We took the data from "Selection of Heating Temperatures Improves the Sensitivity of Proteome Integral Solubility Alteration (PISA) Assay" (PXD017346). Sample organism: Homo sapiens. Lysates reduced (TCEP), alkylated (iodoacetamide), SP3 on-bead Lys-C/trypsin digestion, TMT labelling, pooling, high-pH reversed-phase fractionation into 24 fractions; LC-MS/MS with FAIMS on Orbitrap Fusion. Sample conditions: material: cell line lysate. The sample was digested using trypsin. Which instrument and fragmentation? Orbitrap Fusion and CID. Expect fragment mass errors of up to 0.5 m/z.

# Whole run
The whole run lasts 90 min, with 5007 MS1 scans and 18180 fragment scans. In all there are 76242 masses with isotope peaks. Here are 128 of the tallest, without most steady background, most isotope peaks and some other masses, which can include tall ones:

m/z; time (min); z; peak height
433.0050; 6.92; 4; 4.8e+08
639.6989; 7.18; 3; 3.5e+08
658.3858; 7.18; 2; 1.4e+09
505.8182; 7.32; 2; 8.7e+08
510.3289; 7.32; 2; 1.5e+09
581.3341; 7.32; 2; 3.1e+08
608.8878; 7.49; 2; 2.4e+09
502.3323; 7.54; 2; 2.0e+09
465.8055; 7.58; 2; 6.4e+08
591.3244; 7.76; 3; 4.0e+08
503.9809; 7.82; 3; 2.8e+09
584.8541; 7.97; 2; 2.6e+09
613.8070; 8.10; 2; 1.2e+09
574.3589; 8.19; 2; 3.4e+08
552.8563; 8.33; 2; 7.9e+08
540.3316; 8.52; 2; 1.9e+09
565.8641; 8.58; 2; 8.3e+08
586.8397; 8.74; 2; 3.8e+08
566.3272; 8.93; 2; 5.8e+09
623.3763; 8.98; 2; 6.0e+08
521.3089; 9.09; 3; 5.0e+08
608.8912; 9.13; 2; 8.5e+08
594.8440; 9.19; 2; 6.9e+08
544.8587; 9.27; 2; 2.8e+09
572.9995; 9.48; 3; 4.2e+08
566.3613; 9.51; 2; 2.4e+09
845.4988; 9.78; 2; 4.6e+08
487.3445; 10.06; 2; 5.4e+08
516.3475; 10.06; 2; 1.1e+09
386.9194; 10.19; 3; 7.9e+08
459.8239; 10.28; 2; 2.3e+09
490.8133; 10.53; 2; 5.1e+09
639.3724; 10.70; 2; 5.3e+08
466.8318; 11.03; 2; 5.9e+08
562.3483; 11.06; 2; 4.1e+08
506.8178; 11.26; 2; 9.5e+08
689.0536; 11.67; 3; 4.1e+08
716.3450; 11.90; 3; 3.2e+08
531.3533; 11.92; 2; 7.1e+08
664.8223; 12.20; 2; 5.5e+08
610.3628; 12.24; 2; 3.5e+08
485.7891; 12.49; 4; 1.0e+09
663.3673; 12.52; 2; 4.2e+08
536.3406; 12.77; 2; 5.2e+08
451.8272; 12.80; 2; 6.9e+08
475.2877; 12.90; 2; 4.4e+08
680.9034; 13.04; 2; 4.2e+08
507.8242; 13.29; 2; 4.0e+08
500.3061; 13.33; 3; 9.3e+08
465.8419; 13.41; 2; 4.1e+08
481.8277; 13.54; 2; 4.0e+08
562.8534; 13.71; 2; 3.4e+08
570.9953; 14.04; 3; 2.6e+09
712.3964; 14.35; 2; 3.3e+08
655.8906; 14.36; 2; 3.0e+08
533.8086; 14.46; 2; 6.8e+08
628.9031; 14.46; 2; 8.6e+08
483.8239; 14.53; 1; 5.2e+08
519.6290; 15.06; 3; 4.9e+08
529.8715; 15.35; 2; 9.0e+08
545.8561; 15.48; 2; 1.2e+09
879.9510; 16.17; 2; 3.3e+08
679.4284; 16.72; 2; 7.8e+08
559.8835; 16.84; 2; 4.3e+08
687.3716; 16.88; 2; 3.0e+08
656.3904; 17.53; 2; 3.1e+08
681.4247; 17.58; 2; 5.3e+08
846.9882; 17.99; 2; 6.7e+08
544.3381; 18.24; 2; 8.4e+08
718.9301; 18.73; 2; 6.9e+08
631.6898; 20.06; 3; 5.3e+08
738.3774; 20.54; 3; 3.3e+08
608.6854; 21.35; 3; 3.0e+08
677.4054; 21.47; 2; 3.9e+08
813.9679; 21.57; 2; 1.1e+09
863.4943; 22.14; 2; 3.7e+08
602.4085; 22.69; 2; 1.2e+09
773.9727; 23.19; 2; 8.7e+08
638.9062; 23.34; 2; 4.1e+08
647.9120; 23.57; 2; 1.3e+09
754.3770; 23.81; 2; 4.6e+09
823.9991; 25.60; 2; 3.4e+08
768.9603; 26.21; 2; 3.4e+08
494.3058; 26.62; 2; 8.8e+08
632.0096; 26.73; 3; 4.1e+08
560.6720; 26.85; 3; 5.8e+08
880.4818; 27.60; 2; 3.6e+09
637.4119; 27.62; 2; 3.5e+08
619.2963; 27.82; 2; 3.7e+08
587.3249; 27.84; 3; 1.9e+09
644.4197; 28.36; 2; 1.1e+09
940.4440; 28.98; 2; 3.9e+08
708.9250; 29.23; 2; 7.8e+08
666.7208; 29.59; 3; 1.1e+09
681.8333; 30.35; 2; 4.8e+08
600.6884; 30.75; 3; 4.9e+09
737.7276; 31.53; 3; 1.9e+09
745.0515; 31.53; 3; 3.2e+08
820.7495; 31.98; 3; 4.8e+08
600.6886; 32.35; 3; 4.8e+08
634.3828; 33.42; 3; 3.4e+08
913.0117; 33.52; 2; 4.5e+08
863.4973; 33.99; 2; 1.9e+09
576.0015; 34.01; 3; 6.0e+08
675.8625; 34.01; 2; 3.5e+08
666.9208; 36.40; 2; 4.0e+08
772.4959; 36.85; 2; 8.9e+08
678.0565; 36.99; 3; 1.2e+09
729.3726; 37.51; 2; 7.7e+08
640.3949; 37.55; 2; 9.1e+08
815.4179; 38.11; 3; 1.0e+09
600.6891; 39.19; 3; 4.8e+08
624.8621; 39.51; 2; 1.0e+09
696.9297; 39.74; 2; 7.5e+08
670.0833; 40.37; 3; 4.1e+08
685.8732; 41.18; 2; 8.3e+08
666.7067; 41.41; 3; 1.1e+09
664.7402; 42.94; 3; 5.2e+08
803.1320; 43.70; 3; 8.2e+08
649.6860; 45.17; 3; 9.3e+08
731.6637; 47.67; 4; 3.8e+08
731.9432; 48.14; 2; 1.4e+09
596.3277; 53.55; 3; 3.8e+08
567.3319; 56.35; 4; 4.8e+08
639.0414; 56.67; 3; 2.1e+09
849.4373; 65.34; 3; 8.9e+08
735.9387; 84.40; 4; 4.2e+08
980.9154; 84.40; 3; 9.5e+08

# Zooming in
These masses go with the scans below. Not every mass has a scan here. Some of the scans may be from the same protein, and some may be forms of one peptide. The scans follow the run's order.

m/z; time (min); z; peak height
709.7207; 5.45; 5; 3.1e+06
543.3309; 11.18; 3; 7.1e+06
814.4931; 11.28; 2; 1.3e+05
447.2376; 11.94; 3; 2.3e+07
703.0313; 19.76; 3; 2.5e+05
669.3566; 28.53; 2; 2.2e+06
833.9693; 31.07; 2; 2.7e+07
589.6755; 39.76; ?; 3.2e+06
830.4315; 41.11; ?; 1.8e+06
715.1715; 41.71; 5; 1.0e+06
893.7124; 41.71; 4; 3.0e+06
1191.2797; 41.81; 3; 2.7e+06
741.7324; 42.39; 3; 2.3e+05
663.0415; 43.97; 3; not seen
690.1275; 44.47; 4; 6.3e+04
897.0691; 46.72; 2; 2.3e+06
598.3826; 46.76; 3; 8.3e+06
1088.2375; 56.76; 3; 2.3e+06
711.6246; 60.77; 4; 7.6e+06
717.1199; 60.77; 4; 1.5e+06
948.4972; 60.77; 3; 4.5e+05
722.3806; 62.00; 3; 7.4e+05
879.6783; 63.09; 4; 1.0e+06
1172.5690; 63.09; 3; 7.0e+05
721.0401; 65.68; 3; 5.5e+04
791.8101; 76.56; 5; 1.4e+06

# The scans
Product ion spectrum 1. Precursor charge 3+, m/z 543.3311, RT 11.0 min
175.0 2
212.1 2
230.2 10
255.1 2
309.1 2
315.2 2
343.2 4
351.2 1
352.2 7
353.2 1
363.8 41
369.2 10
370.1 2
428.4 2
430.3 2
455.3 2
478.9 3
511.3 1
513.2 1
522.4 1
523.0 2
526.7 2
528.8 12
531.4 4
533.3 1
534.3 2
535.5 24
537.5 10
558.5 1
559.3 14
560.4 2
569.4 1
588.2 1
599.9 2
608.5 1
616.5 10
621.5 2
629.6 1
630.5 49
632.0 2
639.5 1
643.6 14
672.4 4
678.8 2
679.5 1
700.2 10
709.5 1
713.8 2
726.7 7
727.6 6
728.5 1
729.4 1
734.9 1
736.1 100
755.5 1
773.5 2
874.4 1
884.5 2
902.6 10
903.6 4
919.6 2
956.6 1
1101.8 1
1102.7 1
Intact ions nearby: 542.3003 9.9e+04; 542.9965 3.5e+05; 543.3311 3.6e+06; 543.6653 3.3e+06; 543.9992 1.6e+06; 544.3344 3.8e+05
Annotated peaks: y1 +R = 175.0; y3 +PP = 369.2; y4++ +K(tmt) = 363.8; y5++ +E = 428.4; y6 +T = 956.6; y6++ = 478.9; y7++ +I = 535.5; y9++ +SE = 643.6; b1 +(tmt)-L = 343.2; b3 +SE = 559.3; b4 +I = 672.4; b5 +T = 773.5; b6 +E = 902.6; b7++ +K(tmt) = 630.5; y2-NH3 = 255.1; y3-NH3 = 352.2; b7-H2O++ = 621.5; a1 = 315.2; a3 = 531.4; parent-H2O+++ = 537.5; y3-NH3 iso1 = 353.2; y3 iso1 = 370.1; b3 iso1 = 560.4; b6 iso1 = 903.6
Rank 1: (tmt)-LSEITEK(tmt)PPR [99%]

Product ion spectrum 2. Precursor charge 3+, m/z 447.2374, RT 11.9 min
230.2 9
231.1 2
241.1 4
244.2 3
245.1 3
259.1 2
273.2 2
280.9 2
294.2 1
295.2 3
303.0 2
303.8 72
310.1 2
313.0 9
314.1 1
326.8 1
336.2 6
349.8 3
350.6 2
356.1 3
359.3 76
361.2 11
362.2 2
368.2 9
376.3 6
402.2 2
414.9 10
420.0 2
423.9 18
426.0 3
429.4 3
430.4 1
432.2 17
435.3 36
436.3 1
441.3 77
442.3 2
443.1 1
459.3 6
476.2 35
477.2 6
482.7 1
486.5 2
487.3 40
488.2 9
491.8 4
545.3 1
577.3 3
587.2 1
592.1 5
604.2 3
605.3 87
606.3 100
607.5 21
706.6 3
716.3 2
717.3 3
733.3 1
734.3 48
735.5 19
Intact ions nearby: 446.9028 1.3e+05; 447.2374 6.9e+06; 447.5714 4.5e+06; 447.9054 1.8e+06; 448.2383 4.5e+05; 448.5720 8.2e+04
Annotated peaks: y1 +K(tmt) = 376.3; y2 +T(-h2o) = 459.3; y2++ = 230.2; y3 +F = 606.3; y3++ = 303.8; y4++ +E = 368.2; b1 +(tmt)-M = 361.2; b2 +D = 476.2; b3 +E = 605.3; b4 +E = 734.3; y5-H2O++ = 423.9; b5-H2O++ = 432.2; a3 = 577.3; b1 iso1 = 362.2; b2 iso1 = 477.2; y3 iso1 = 607.5
Rank 1: (tmt)-MDEEFT(-h2o)K(tmt) [90%]

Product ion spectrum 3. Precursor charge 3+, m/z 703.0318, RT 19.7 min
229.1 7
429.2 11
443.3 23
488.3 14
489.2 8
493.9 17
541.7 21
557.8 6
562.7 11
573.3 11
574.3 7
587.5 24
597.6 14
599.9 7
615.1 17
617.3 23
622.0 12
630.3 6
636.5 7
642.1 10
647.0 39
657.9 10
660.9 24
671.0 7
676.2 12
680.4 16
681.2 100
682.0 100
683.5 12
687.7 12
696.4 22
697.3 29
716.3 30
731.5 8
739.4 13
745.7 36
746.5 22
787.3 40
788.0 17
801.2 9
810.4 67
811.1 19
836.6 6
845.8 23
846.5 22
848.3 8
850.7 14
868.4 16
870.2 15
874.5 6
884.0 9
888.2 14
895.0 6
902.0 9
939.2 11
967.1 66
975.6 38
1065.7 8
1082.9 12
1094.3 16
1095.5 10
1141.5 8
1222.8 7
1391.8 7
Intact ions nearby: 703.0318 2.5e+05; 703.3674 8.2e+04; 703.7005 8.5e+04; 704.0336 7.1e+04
Annotated peaks: y4 = 488.3; y5 +E = 617.3; y6 +V = 716.3; y7 +A = 787.3; y9 +C(cam)F = 1094.3; y11++ +EQ = 676.2; b5++ = 443.3; b7++ +QC(cam) = 587.5; b8++ +F = 660.9; b9 +A = 1391.8; b9++ = 696.4; b10++ +V = 745.7; b11++ +E = 810.4; b12++ +A = 845.8; b14++ +LE = 967.1; y12-H2O++ = 731.5; b4-NH3 = 739.4; b5-NH3 = 868.4; parent-H2O+++ = 697.3
Rank 1: (tmt)-LREQEQC(cam)FAVEALER [99%]

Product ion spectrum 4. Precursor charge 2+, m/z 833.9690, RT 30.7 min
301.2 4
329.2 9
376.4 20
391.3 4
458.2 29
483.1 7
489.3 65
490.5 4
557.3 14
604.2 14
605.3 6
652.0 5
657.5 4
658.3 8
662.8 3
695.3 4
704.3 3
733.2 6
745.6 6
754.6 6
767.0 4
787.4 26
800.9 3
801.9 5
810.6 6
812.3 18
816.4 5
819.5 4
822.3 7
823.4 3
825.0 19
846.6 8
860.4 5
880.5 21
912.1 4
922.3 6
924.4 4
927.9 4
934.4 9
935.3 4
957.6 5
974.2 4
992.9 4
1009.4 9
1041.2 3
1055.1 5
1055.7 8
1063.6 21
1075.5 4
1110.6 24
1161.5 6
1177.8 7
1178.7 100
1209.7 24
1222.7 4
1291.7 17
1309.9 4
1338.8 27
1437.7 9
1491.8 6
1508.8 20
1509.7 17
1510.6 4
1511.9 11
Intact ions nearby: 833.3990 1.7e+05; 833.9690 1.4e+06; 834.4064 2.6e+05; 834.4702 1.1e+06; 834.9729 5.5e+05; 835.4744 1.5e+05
Annotated peaks: y1 +K(tmt) = 376.4; y2 +I = 489.3; y3 +D = 604.2; y4 +E = 733.2; y5 +F = 880.5; y6 +E = 1009.4; y7 +T = 1110.6; y8 +V = 1209.7; y9 +E = 1338.8; b1 +(tmt)-V = 329.2; b2 +E = 458.2; b3 +V = 557.3; b4 +T = 658.3; b5 +E = 787.4; b6 +F = 934.4; b7 +E = 1063.6; b8 +D = 1178.7; b9 +I = 1291.7; a1 = 301.2; parent-H2O++ = 825.0; y2 iso1 = 490.5; b6 iso1 = 935.3
Rank 1: (tmt)-VEVTEFEDIK(tmt) [99%]

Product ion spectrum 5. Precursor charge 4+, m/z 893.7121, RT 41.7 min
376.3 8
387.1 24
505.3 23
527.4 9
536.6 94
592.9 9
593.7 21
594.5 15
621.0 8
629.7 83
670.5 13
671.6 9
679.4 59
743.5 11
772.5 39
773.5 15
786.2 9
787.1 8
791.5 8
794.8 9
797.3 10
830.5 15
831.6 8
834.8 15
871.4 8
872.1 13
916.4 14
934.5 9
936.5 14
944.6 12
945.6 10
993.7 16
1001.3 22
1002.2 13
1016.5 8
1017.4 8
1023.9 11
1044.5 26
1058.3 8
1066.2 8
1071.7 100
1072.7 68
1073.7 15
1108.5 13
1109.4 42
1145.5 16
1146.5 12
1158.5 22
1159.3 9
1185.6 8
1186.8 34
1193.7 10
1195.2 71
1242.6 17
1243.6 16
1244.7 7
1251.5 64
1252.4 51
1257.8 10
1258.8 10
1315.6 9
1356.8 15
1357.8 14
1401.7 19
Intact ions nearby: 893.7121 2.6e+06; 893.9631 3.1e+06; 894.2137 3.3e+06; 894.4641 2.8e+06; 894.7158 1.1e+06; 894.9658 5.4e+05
Annotated peaks: y1 +K(tmt) = 376.3; y2 +E = 505.3; y5 +PGI = 772.5; y8 +PDS = 1071.7; y9++ +I = 592.9; y14++ = 871.4; y16++ +DE = 993.7; y18++ +ET = 1108.5; y20++ +AV = 1193.7; b6 = 830.5; b9 +NNQ = 1186.8; b11 +AV = 1356.8; b17++ = 1001.3; b21++ = 1251.5; b7 or b16++ = 944.6; y21++ or b10 = 1257.8; y5 iso1 = 773.5; b6 iso1 = 831.6; y8 iso1 = 1072.7; b11 iso1 = 1357.8
Rank 1: (tmt)-VLSSTINNQAVETDEGIEEEIPDSPGIEK(tmt) [99%]

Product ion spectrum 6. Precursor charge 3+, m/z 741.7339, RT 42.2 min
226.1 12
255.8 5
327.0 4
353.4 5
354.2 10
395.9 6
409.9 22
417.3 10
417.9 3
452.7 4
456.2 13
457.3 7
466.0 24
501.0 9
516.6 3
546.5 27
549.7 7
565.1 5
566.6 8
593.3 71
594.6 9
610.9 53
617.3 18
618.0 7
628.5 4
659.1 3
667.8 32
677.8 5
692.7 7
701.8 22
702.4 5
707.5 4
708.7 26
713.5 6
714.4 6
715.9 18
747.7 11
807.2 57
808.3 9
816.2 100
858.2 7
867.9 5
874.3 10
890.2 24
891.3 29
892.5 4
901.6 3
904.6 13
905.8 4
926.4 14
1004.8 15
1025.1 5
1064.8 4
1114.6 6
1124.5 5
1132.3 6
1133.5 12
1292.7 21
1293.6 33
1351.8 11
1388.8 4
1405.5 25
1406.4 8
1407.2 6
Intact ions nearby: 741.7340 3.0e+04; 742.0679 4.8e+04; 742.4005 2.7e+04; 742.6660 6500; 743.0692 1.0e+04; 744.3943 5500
Annotated peaks: y3 +LER = 417.3; y5 +EA = 617.3; y7 +C(cam)I = 890.2; y9 +EL = 1132.3; y9++ = 566.6; y10 +C(cam) = 1292.7; y11 +L = 1405.5; y13++ +PQ = 816.2; b2 +(tmt)-LI = 456.2; b3 +H = 593.3; b5++ +PQ = 409.9; b7++ +LC(cam) = 546.5; b8++ +E = 610.9; b9++ +L = 667.8; b10++ +C(cam) = 747.7; b15++ = 1025.1; y11 iso1 = 1406.4
Rank 1: (tmt)-LIHPQLC(cam)ELC(cam)IEALER [99%]

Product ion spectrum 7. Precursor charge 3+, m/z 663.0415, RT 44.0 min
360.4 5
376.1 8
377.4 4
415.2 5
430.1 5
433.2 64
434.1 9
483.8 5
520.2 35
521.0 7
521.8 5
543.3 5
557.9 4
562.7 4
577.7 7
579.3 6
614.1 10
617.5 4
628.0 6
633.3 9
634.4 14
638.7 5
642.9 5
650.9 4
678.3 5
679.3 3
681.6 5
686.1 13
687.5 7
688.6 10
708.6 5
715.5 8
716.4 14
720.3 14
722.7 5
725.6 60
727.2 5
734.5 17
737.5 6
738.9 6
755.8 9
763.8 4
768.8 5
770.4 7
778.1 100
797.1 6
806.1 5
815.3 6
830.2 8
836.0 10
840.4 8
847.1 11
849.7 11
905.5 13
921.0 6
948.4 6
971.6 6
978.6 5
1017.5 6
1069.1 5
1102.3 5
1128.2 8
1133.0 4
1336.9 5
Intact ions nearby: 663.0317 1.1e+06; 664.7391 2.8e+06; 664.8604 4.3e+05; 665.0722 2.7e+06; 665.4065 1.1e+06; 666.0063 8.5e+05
Annotated peaks: y1 +K(tmt) = 376.1; y2 +G = 433.2; y3 +S = 520.2; y4 +L = 633.3; y5 +S = 720.3; y9++ = 579.3; y11++ +TD = 687.5; y12++ +A = 722.7; b4 = 430.1; b5 +L = 543.3; b6 +A = 614.1; b7 +T = 715.5; b8 +D = 830.2; b11++ +PNI = 577.7; b12++ +L = 634.4; b14++ +SL = 734.5; b15++ +S = 778.1; y2-H2O = 415.2; b14-H2O++ = 725.6; y16-NH3++ or y16-H2O++ = 905.5; y2 iso1 = 434.1
Rank 1: C(cam)VVALATDPNILSLSGK(tmt) [99%]

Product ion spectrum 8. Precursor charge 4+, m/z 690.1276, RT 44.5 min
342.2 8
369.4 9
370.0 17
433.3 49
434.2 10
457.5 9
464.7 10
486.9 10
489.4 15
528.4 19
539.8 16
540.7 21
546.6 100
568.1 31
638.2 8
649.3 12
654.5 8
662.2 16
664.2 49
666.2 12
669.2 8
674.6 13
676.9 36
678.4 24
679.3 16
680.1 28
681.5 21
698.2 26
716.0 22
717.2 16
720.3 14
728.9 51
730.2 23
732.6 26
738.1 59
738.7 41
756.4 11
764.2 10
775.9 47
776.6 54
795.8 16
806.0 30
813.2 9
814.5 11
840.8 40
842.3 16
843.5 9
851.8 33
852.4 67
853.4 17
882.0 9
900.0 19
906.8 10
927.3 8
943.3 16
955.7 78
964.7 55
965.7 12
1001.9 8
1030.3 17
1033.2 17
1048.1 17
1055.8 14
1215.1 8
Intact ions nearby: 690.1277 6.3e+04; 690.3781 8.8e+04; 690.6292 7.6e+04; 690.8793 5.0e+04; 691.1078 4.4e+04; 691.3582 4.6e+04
Annotated peaks: y2 +GK(tmt) = 433.3; y3 +L = 546.6; y6++ +FHF = 489.4; y7++ +T = 539.8; y12++ = 852.4; y14+++ +NQ = 649.3; y15++ +G = 1001.9; b5 = 756.4; b7 +GN = 927.3; b8 +Q = 1055.8; b13++ = 840.8; b15++ +TF = 964.7; b16++ +H = 1033.2; b17+++ +F = 738.1; b18+++ +L = 775.9; b14-H2O++ = 882.0; b15-H2O++ = 955.7; y3-H2O or b8++ = 528.4; y10++ or y17+++ = 730.2; y2 iso1 = 434.2
Rank 1: (tmt)-NLLSVGNQPFHQDTFHFLGK(tmt) [99%]

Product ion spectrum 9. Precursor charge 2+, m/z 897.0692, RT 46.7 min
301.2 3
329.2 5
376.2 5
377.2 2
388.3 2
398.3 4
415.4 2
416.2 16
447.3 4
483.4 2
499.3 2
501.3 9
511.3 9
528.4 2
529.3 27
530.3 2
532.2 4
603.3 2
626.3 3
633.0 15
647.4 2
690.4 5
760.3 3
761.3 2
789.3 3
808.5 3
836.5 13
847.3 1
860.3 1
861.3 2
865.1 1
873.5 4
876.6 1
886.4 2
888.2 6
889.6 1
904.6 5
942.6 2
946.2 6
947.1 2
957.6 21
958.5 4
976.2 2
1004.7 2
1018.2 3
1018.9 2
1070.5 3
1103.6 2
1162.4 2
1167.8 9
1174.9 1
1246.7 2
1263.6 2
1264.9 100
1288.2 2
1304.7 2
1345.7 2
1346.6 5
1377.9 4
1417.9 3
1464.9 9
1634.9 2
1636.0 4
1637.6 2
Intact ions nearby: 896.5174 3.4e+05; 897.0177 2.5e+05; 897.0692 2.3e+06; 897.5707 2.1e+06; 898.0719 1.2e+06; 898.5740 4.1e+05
Annotated peaks: y1 +K(tmt) = 376.2; y4 +SNI = 690.4; y7 +PAV = 957.6; y9 +PI = 1167.8; y10 +P = 1264.9; y10++ = 633.0; y11 +L = 1377.9; y12 +S = 1464.9; b1 +(tmt)-V = 329.2; b2 +S = 416.2; b3 +L = 529.3; b4 +P = 626.3; b6 +PI = 836.5; b9 +PAV = 1103.6; b11 +SN = 1304.7; b12 +I = 1417.9; b2-H2O = 398.3; b3-H2O = 511.3; a1 = 301.2; a2 = 388.3; a3 = 501.3; a6 = 808.5; parent-H2O++ = 888.2; b3 iso1 = 530.3; y7 iso1 = 958.5
Rank 1: (tmt)-VSLPPIPAVSNIK(tmt) [99%]

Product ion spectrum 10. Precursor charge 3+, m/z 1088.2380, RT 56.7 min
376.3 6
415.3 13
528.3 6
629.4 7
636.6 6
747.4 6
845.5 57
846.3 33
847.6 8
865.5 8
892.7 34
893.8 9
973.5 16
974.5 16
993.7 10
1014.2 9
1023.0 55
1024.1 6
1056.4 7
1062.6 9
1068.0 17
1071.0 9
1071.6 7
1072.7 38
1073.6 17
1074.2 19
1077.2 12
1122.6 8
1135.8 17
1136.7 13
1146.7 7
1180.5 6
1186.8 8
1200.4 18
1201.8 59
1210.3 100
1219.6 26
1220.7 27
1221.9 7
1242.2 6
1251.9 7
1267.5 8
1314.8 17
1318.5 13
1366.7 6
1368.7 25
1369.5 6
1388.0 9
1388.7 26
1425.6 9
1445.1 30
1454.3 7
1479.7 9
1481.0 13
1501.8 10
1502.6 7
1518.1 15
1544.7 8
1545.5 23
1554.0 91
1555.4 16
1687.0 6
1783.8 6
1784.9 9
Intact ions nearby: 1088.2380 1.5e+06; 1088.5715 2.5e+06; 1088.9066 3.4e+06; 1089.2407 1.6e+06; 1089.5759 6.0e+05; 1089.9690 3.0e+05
Annotated peaks: y1 +K(tmt) = 376.3; y3 +FL = 636.6; y5 +TQ = 865.5; y6 +Q = 993.7; y7 +E = 1122.6; y12 = 1687.0; y13 +P = 1783.8; y13++ = 892.7; y15++ +PY = 1023.0; y19++ = 1267.5; y21++ +TT = 1368.7; b2 +(tmt)-GQ = 415.3; b3 +L = 528.3; b4 +T = 629.4; b6 +TD = 845.5; b7 +Q = 973.5; b8 +V = 1072.7; b9 +F = 1219.6; b11 +PY = 1479.7; b17++ = 1071.0; b18++ +E = 1135.8; y4-NH3 = 747.4; y5-H2O = 847.6; b22++ or y9 = 1388.0; b6 iso1 = 846.3; b8 iso1 = 1073.6
Rank 1: (tmt)-GQLTTDQVFPYPSVLNEEQTQFLK(tmt) with a sodium ion in place of a proton (+21.982 Da) (unlocalised) [90%]

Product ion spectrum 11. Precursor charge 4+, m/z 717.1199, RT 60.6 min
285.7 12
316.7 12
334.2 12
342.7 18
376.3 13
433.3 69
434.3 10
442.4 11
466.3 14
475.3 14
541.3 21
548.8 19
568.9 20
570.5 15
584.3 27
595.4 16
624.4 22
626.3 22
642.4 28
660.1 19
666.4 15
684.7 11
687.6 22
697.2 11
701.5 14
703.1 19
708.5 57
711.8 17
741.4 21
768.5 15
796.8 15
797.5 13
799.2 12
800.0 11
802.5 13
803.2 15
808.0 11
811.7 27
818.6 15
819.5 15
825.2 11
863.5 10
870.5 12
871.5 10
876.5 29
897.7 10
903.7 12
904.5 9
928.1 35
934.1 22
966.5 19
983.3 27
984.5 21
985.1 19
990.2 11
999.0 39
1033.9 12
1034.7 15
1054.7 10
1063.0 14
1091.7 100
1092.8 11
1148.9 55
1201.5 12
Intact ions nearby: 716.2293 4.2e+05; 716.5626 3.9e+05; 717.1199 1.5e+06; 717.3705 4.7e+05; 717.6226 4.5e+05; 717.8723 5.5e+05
Annotated peaks: y1 +K(tmt) = 376.3; y2 +G = 433.3; y5 +DNH = 799.2; y10++ = 711.8; y11++ +I = 768.5; y13++ +DT = 876.5; y14++ +D = 934.1; y16++ +EE = 1063.0; b2 +(tmt)-VL = 442.4; b3 +V = 541.3; b4 +T = 642.4; b5 +V = 741.4; b6 +E = 870.5; b13++ = 863.5; b14++ +E = 928.1; b16++ +LV = 1033.9; b17++ +D = 1091.7; b18++ +N = 1148.9; b4-H2O = 624.4; y2 iso1 = 434.3
Rank 1: (tmt)-VLVTVEEDDTIMEELVDNHGK(tmt) plus a sodium ion in place of a proton (+21.982 Da), site not determined [90%]

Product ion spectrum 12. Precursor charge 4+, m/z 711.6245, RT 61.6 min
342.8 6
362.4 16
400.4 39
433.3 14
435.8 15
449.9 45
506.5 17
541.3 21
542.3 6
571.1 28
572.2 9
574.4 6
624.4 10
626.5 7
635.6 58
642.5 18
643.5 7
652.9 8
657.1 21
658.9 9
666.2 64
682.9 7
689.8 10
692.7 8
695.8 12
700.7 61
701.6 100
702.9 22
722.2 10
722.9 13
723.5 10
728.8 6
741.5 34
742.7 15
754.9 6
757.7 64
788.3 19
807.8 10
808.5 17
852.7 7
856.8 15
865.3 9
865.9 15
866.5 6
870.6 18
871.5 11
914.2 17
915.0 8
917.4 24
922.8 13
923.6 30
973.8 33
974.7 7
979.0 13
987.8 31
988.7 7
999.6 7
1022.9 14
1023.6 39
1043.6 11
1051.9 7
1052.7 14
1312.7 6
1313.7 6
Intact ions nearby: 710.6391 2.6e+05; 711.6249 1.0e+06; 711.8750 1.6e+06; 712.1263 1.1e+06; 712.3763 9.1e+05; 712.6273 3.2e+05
Relative to scan 11, the neutral mass is about 21.98 Da lighter. Recurring here: that scan's b3, b4, b5, b6 and y2. Moved by the same mass, divided by the ion's charge: scan 11's b14++ to 917.4, b16++ to 1022.9, y10++ to 700.7, y11++ to 757.7, y13++ to 865.9.
Annotated peaks: y2 +GK(tmt) = 433.3; y4++ +NH = 342.8; y5++ +D = 400.4; y6++ +V = 449.9; y7++ +L = 506.5; y8++ +E = 571.1; y9++ +E = 635.6; y10++ +M = 700.7; y11++ +I = 757.7; y12++ +T = 807.8; y13++ +D = 865.9; y14++ +D = 922.8; y15++ +E = 987.8; y15+++ = 658.9; y16++ +E = 1051.9; b3 +(tmt)-VLV = 541.3; b4 +T = 642.5; b5 +V = 741.5; b6 +E = 870.6; b7 +E = 999.6; b10++ +DDT = 666.2; b11++ +I = 722.9; b12++ +M = 788.3; b14++ +EE = 917.4; b15++ +L = 973.8; b16++ +V = 1022.9; y14-H2O++ = 914.2; b4-H2O = 624.4; b10-H2O = 1312.7; b10-H2O++ = 657.1; b3 iso1 = 542.3; b4 iso1 = 643.5; b5 iso1 = 742.7; b6 iso1 = 871.5
Rank 1: (tmt)-VLVTVEEDDTIMEELVDNHGK(tmt) [99%]

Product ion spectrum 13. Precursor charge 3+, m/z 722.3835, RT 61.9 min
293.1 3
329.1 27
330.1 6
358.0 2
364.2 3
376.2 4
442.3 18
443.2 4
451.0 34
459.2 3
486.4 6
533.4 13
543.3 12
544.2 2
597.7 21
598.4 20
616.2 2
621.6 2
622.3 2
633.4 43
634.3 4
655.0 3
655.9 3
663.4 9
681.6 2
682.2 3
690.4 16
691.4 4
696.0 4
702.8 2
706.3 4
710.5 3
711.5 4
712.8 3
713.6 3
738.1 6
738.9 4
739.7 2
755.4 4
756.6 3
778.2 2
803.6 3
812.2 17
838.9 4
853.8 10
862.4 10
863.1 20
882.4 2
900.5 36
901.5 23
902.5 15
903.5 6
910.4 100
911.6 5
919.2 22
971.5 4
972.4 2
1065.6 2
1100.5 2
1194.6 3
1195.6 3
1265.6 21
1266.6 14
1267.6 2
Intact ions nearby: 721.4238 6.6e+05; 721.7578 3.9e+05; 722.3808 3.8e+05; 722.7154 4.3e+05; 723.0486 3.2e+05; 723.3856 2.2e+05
Annotated peaks: y3 +PGR = 329.1; y4 +I = 442.3; y5 +T = 543.3; y6 +F = 690.4; y8 +PI = 900.5; y8++ = 451.0; y9 +A = 971.5; y9++ = 486.4; y10 +E = 1100.5; b4 = 755.4; b6 +FY = 1065.6; b6++ = 533.4; b7 +E = 1194.6; b7++ = 597.7; b8 +A = 1265.6; b8++ = 633.4; b11++ +PIF = 812.2; b12++ +T = 862.4; b13++ +I = 919.2; b13-H2O++ = 910.4; y4 iso1 = 443.2; y5 iso1 = 544.2; y6 iso1 = 691.4; y8 iso1 = 901.5; y9 iso1 = 972.4; b7 iso1 = 1195.6; b8 iso1 = 1266.6
Rank 1: (tmt)-FSQYFYEAPIFTIPGR [99%]

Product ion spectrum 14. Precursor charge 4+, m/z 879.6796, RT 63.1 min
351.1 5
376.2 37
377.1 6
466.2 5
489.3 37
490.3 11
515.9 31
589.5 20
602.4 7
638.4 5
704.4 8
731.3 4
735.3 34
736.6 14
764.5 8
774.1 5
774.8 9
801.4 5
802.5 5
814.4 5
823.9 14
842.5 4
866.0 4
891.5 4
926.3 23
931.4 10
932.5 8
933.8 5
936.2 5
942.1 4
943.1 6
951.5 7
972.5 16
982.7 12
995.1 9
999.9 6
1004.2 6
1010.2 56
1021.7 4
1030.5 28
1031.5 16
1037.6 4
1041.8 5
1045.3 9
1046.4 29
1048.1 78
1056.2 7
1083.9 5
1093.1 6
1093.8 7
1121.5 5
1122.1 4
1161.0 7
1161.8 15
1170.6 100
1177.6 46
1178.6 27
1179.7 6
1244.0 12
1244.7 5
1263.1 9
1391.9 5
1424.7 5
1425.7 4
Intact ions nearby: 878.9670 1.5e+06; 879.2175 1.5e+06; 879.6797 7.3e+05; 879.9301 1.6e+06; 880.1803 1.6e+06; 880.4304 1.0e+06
Annotated peaks: y1 +K(tmt) = 376.2; y2 +L = 489.3; y3 +L = 602.4; y5 +C(cam)E = 891.5; y13++ = 951.5; y14++ +S = 995.1; y16++ +PV = 1093.1; y17++ +G = 1121.5; y19++ +FP = 1244.0; b4 = 735.3; b6 +PV = 931.4; b7 +V = 1030.5; b7++ = 515.9; b8 +F = 1177.6; b8++ = 589.5; b12++ = 764.5; b17++ = 1045.3; y18-H2O++ = 1161.0; b5-H2O = 814.4; y1 iso1 = 377.1; y2 iso1 = 490.3; b7 iso1 = 1031.5; b8 iso1 = 1178.6
Rank 1: (tmt)-DC(cam)MVPVVFPGPVSQEGC(cam)C(cam)QFTC(cam)ELLK(tmt) [99%]

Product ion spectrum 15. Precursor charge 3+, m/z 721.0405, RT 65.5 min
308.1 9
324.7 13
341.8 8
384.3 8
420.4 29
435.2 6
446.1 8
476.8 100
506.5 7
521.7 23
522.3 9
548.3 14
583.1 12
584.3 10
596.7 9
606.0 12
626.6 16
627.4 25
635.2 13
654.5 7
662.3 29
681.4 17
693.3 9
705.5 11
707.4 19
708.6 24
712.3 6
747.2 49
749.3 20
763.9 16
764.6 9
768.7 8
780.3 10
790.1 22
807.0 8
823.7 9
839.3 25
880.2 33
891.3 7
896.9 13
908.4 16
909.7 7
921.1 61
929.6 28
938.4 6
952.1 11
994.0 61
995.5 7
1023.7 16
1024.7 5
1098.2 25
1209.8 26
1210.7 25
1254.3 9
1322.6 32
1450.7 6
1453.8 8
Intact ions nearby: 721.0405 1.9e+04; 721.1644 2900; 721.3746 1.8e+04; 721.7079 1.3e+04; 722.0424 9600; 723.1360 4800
Annotated peaks: y3 +FIR = 435.2; y4 +S = 522.3; y5 +L = 635.2; y7 +C(cam)L = 908.4; y9 +WD = 1209.8; y10 +L = 1322.6; y10++ = 662.3; y12 +GA = 1450.7; y13++ +Q = 790.1; b2 +(tmt)-SE = 446.1; b3 +H = 583.1; b6 +QGA = 839.3; b6++ = 420.4; b7++ +L = 476.8; b9++ +WD = 627.4; b10++ +C(cam) = 707.4; b11++ +L = 763.9; b15++ = 994.0; y7-NH3 = 891.3; b4-H2O = 693.3; y9 iso1 = 1210.7
Rank 1: (tmt)-SEHQGALWDC(cam)LLSFIR [99%]

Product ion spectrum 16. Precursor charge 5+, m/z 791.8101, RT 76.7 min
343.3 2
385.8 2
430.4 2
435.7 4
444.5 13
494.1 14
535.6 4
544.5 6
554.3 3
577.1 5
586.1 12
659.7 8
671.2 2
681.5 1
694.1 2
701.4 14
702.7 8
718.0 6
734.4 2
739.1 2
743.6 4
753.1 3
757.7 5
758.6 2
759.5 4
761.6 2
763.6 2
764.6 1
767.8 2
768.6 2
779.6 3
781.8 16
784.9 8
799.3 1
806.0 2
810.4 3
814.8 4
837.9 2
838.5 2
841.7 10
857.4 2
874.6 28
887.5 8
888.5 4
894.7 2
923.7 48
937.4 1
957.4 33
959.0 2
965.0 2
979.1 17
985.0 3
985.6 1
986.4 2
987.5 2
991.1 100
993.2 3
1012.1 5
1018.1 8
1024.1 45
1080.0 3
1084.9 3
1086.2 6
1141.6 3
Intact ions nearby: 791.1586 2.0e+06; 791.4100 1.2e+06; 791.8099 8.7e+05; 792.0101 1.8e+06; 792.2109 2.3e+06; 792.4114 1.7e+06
Annotated peaks: y13++ = 781.8; y23+++ = 874.6; b3 +(tmt)-IPN = 554.3; b4 +F = 701.4; b5 +W = 887.5; b5++ = 444.5; b6 +V = 986.4; b6++ = 494.1; b5 iso1 = 888.5; b6 iso1 = 987.5
Rank 1: (tmt)-IPNFWVTTFVNHPQVSALLGEEDEEALHYLTR [90%]

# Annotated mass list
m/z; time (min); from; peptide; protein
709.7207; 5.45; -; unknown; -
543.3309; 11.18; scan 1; (tmt)-LSEITEK(tmt)PPR; SIRT1
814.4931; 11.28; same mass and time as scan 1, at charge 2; (tmt)-LSEITEK(tmt)PPR; SIRT1
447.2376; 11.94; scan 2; (tmt)-MDEEFT(-h2o)K(tmt); EIF3CL (or a close relative)
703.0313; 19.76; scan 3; (tmt)-LREQEQC(cam)FAVEALER; HPS1
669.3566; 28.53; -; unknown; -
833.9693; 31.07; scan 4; (tmt)-VEVTEFEDIK(tmt); SET (or a close relative)
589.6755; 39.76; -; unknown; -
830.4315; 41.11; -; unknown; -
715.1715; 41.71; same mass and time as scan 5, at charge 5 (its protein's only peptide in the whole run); (tmt)-VLSSTINNQAVETDEGIEEEIPDSPGIEK(tmt); ARHGAP12 (rests on one peptide)
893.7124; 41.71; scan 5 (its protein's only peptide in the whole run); (tmt)-VLSSTINNQAVETDEGIEEEIPDSPGIEK(tmt); ARHGAP12 (rests on one peptide)
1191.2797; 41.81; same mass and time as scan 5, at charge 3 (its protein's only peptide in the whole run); (tmt)-VLSSTINNQAVETDEGIEEEIPDSPGIEK(tmt); ARHGAP12 (rests on one peptide)
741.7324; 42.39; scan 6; (tmt)-LIHPQLC(cam)ELC(cam)IEALER; HPS1
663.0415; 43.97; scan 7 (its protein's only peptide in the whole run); C(cam)VVALATDPNILSLSGK(tmt); DHRS1 (rests on one peptide)
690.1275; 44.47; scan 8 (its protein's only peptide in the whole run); (tmt)-NLLSVGNQPFHQDTFHFLGK(tmt); ZNF221 (rests on one peptide)
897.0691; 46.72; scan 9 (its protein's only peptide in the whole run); (tmt)-VSLPPIPAVSNIK(tmt); UBAP1 (rests on one peptide)
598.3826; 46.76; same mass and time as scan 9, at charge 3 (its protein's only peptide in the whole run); (tmt)-VSLPPIPAVSNIK(tmt); UBAP1 (rests on one peptide)
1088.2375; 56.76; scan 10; (tmt)-GQLTTDQVFPYPSVLNEEQTQFLK(tmt), carrying a sodium ion in place of a proton (+21.982 Da) at an undetermined site; ACADVL
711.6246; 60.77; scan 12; (tmt)-VLVTVEEDDTIMEELVDNHGK(tmt); NANS
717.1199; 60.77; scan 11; (tmt)-VLVTVEEDDTIMEELVDNHGK(tmt) with a sodium ion in place of a proton (+21.982 Da); the site is not settled; NANS
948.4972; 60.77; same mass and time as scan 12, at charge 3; (tmt)-VLVTVEEDDTIMEELVDNHGK(tmt); NANS
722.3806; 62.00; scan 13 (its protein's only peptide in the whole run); (tmt)-FSQYFYEAPIFTIPGR; DHX8 (rests on one peptide)
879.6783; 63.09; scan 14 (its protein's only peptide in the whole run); (tmt)-DC(cam)MVPVVFPGPVSQEGC(cam)C(cam)QFTC(cam)ELLK(tmt); MAD2L1BP (rests on one peptide)
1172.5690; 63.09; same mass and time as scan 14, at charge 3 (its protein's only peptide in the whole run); (tmt)-DC(cam)MVPVVFPGPVSQEGC(cam)C(cam)QFTC(cam)ELLK(tmt); MAD2L1BP (rests on one peptide)
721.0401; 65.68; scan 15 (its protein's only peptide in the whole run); (tmt)-SEHQGALWDC(cam)LLSFIR; INTS1 (rests on one peptide)
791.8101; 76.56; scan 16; (tmt)-IPNFWVTTFVNHPQVSALLGEEDEEALHYLTR; SET

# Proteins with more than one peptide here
- Scans 3 and 6: 2 peptides of BLOC-3 complex member HPS1 (HPS1, Q92902). These scans cover residues 159-189 of its 700 residues.
- Scans 4 and 16: 2 peptides of Protein SET (SET, Q01105). These scans cover residues 91-132 of its 290 residues. 1 of the peptides could also come from a close relative.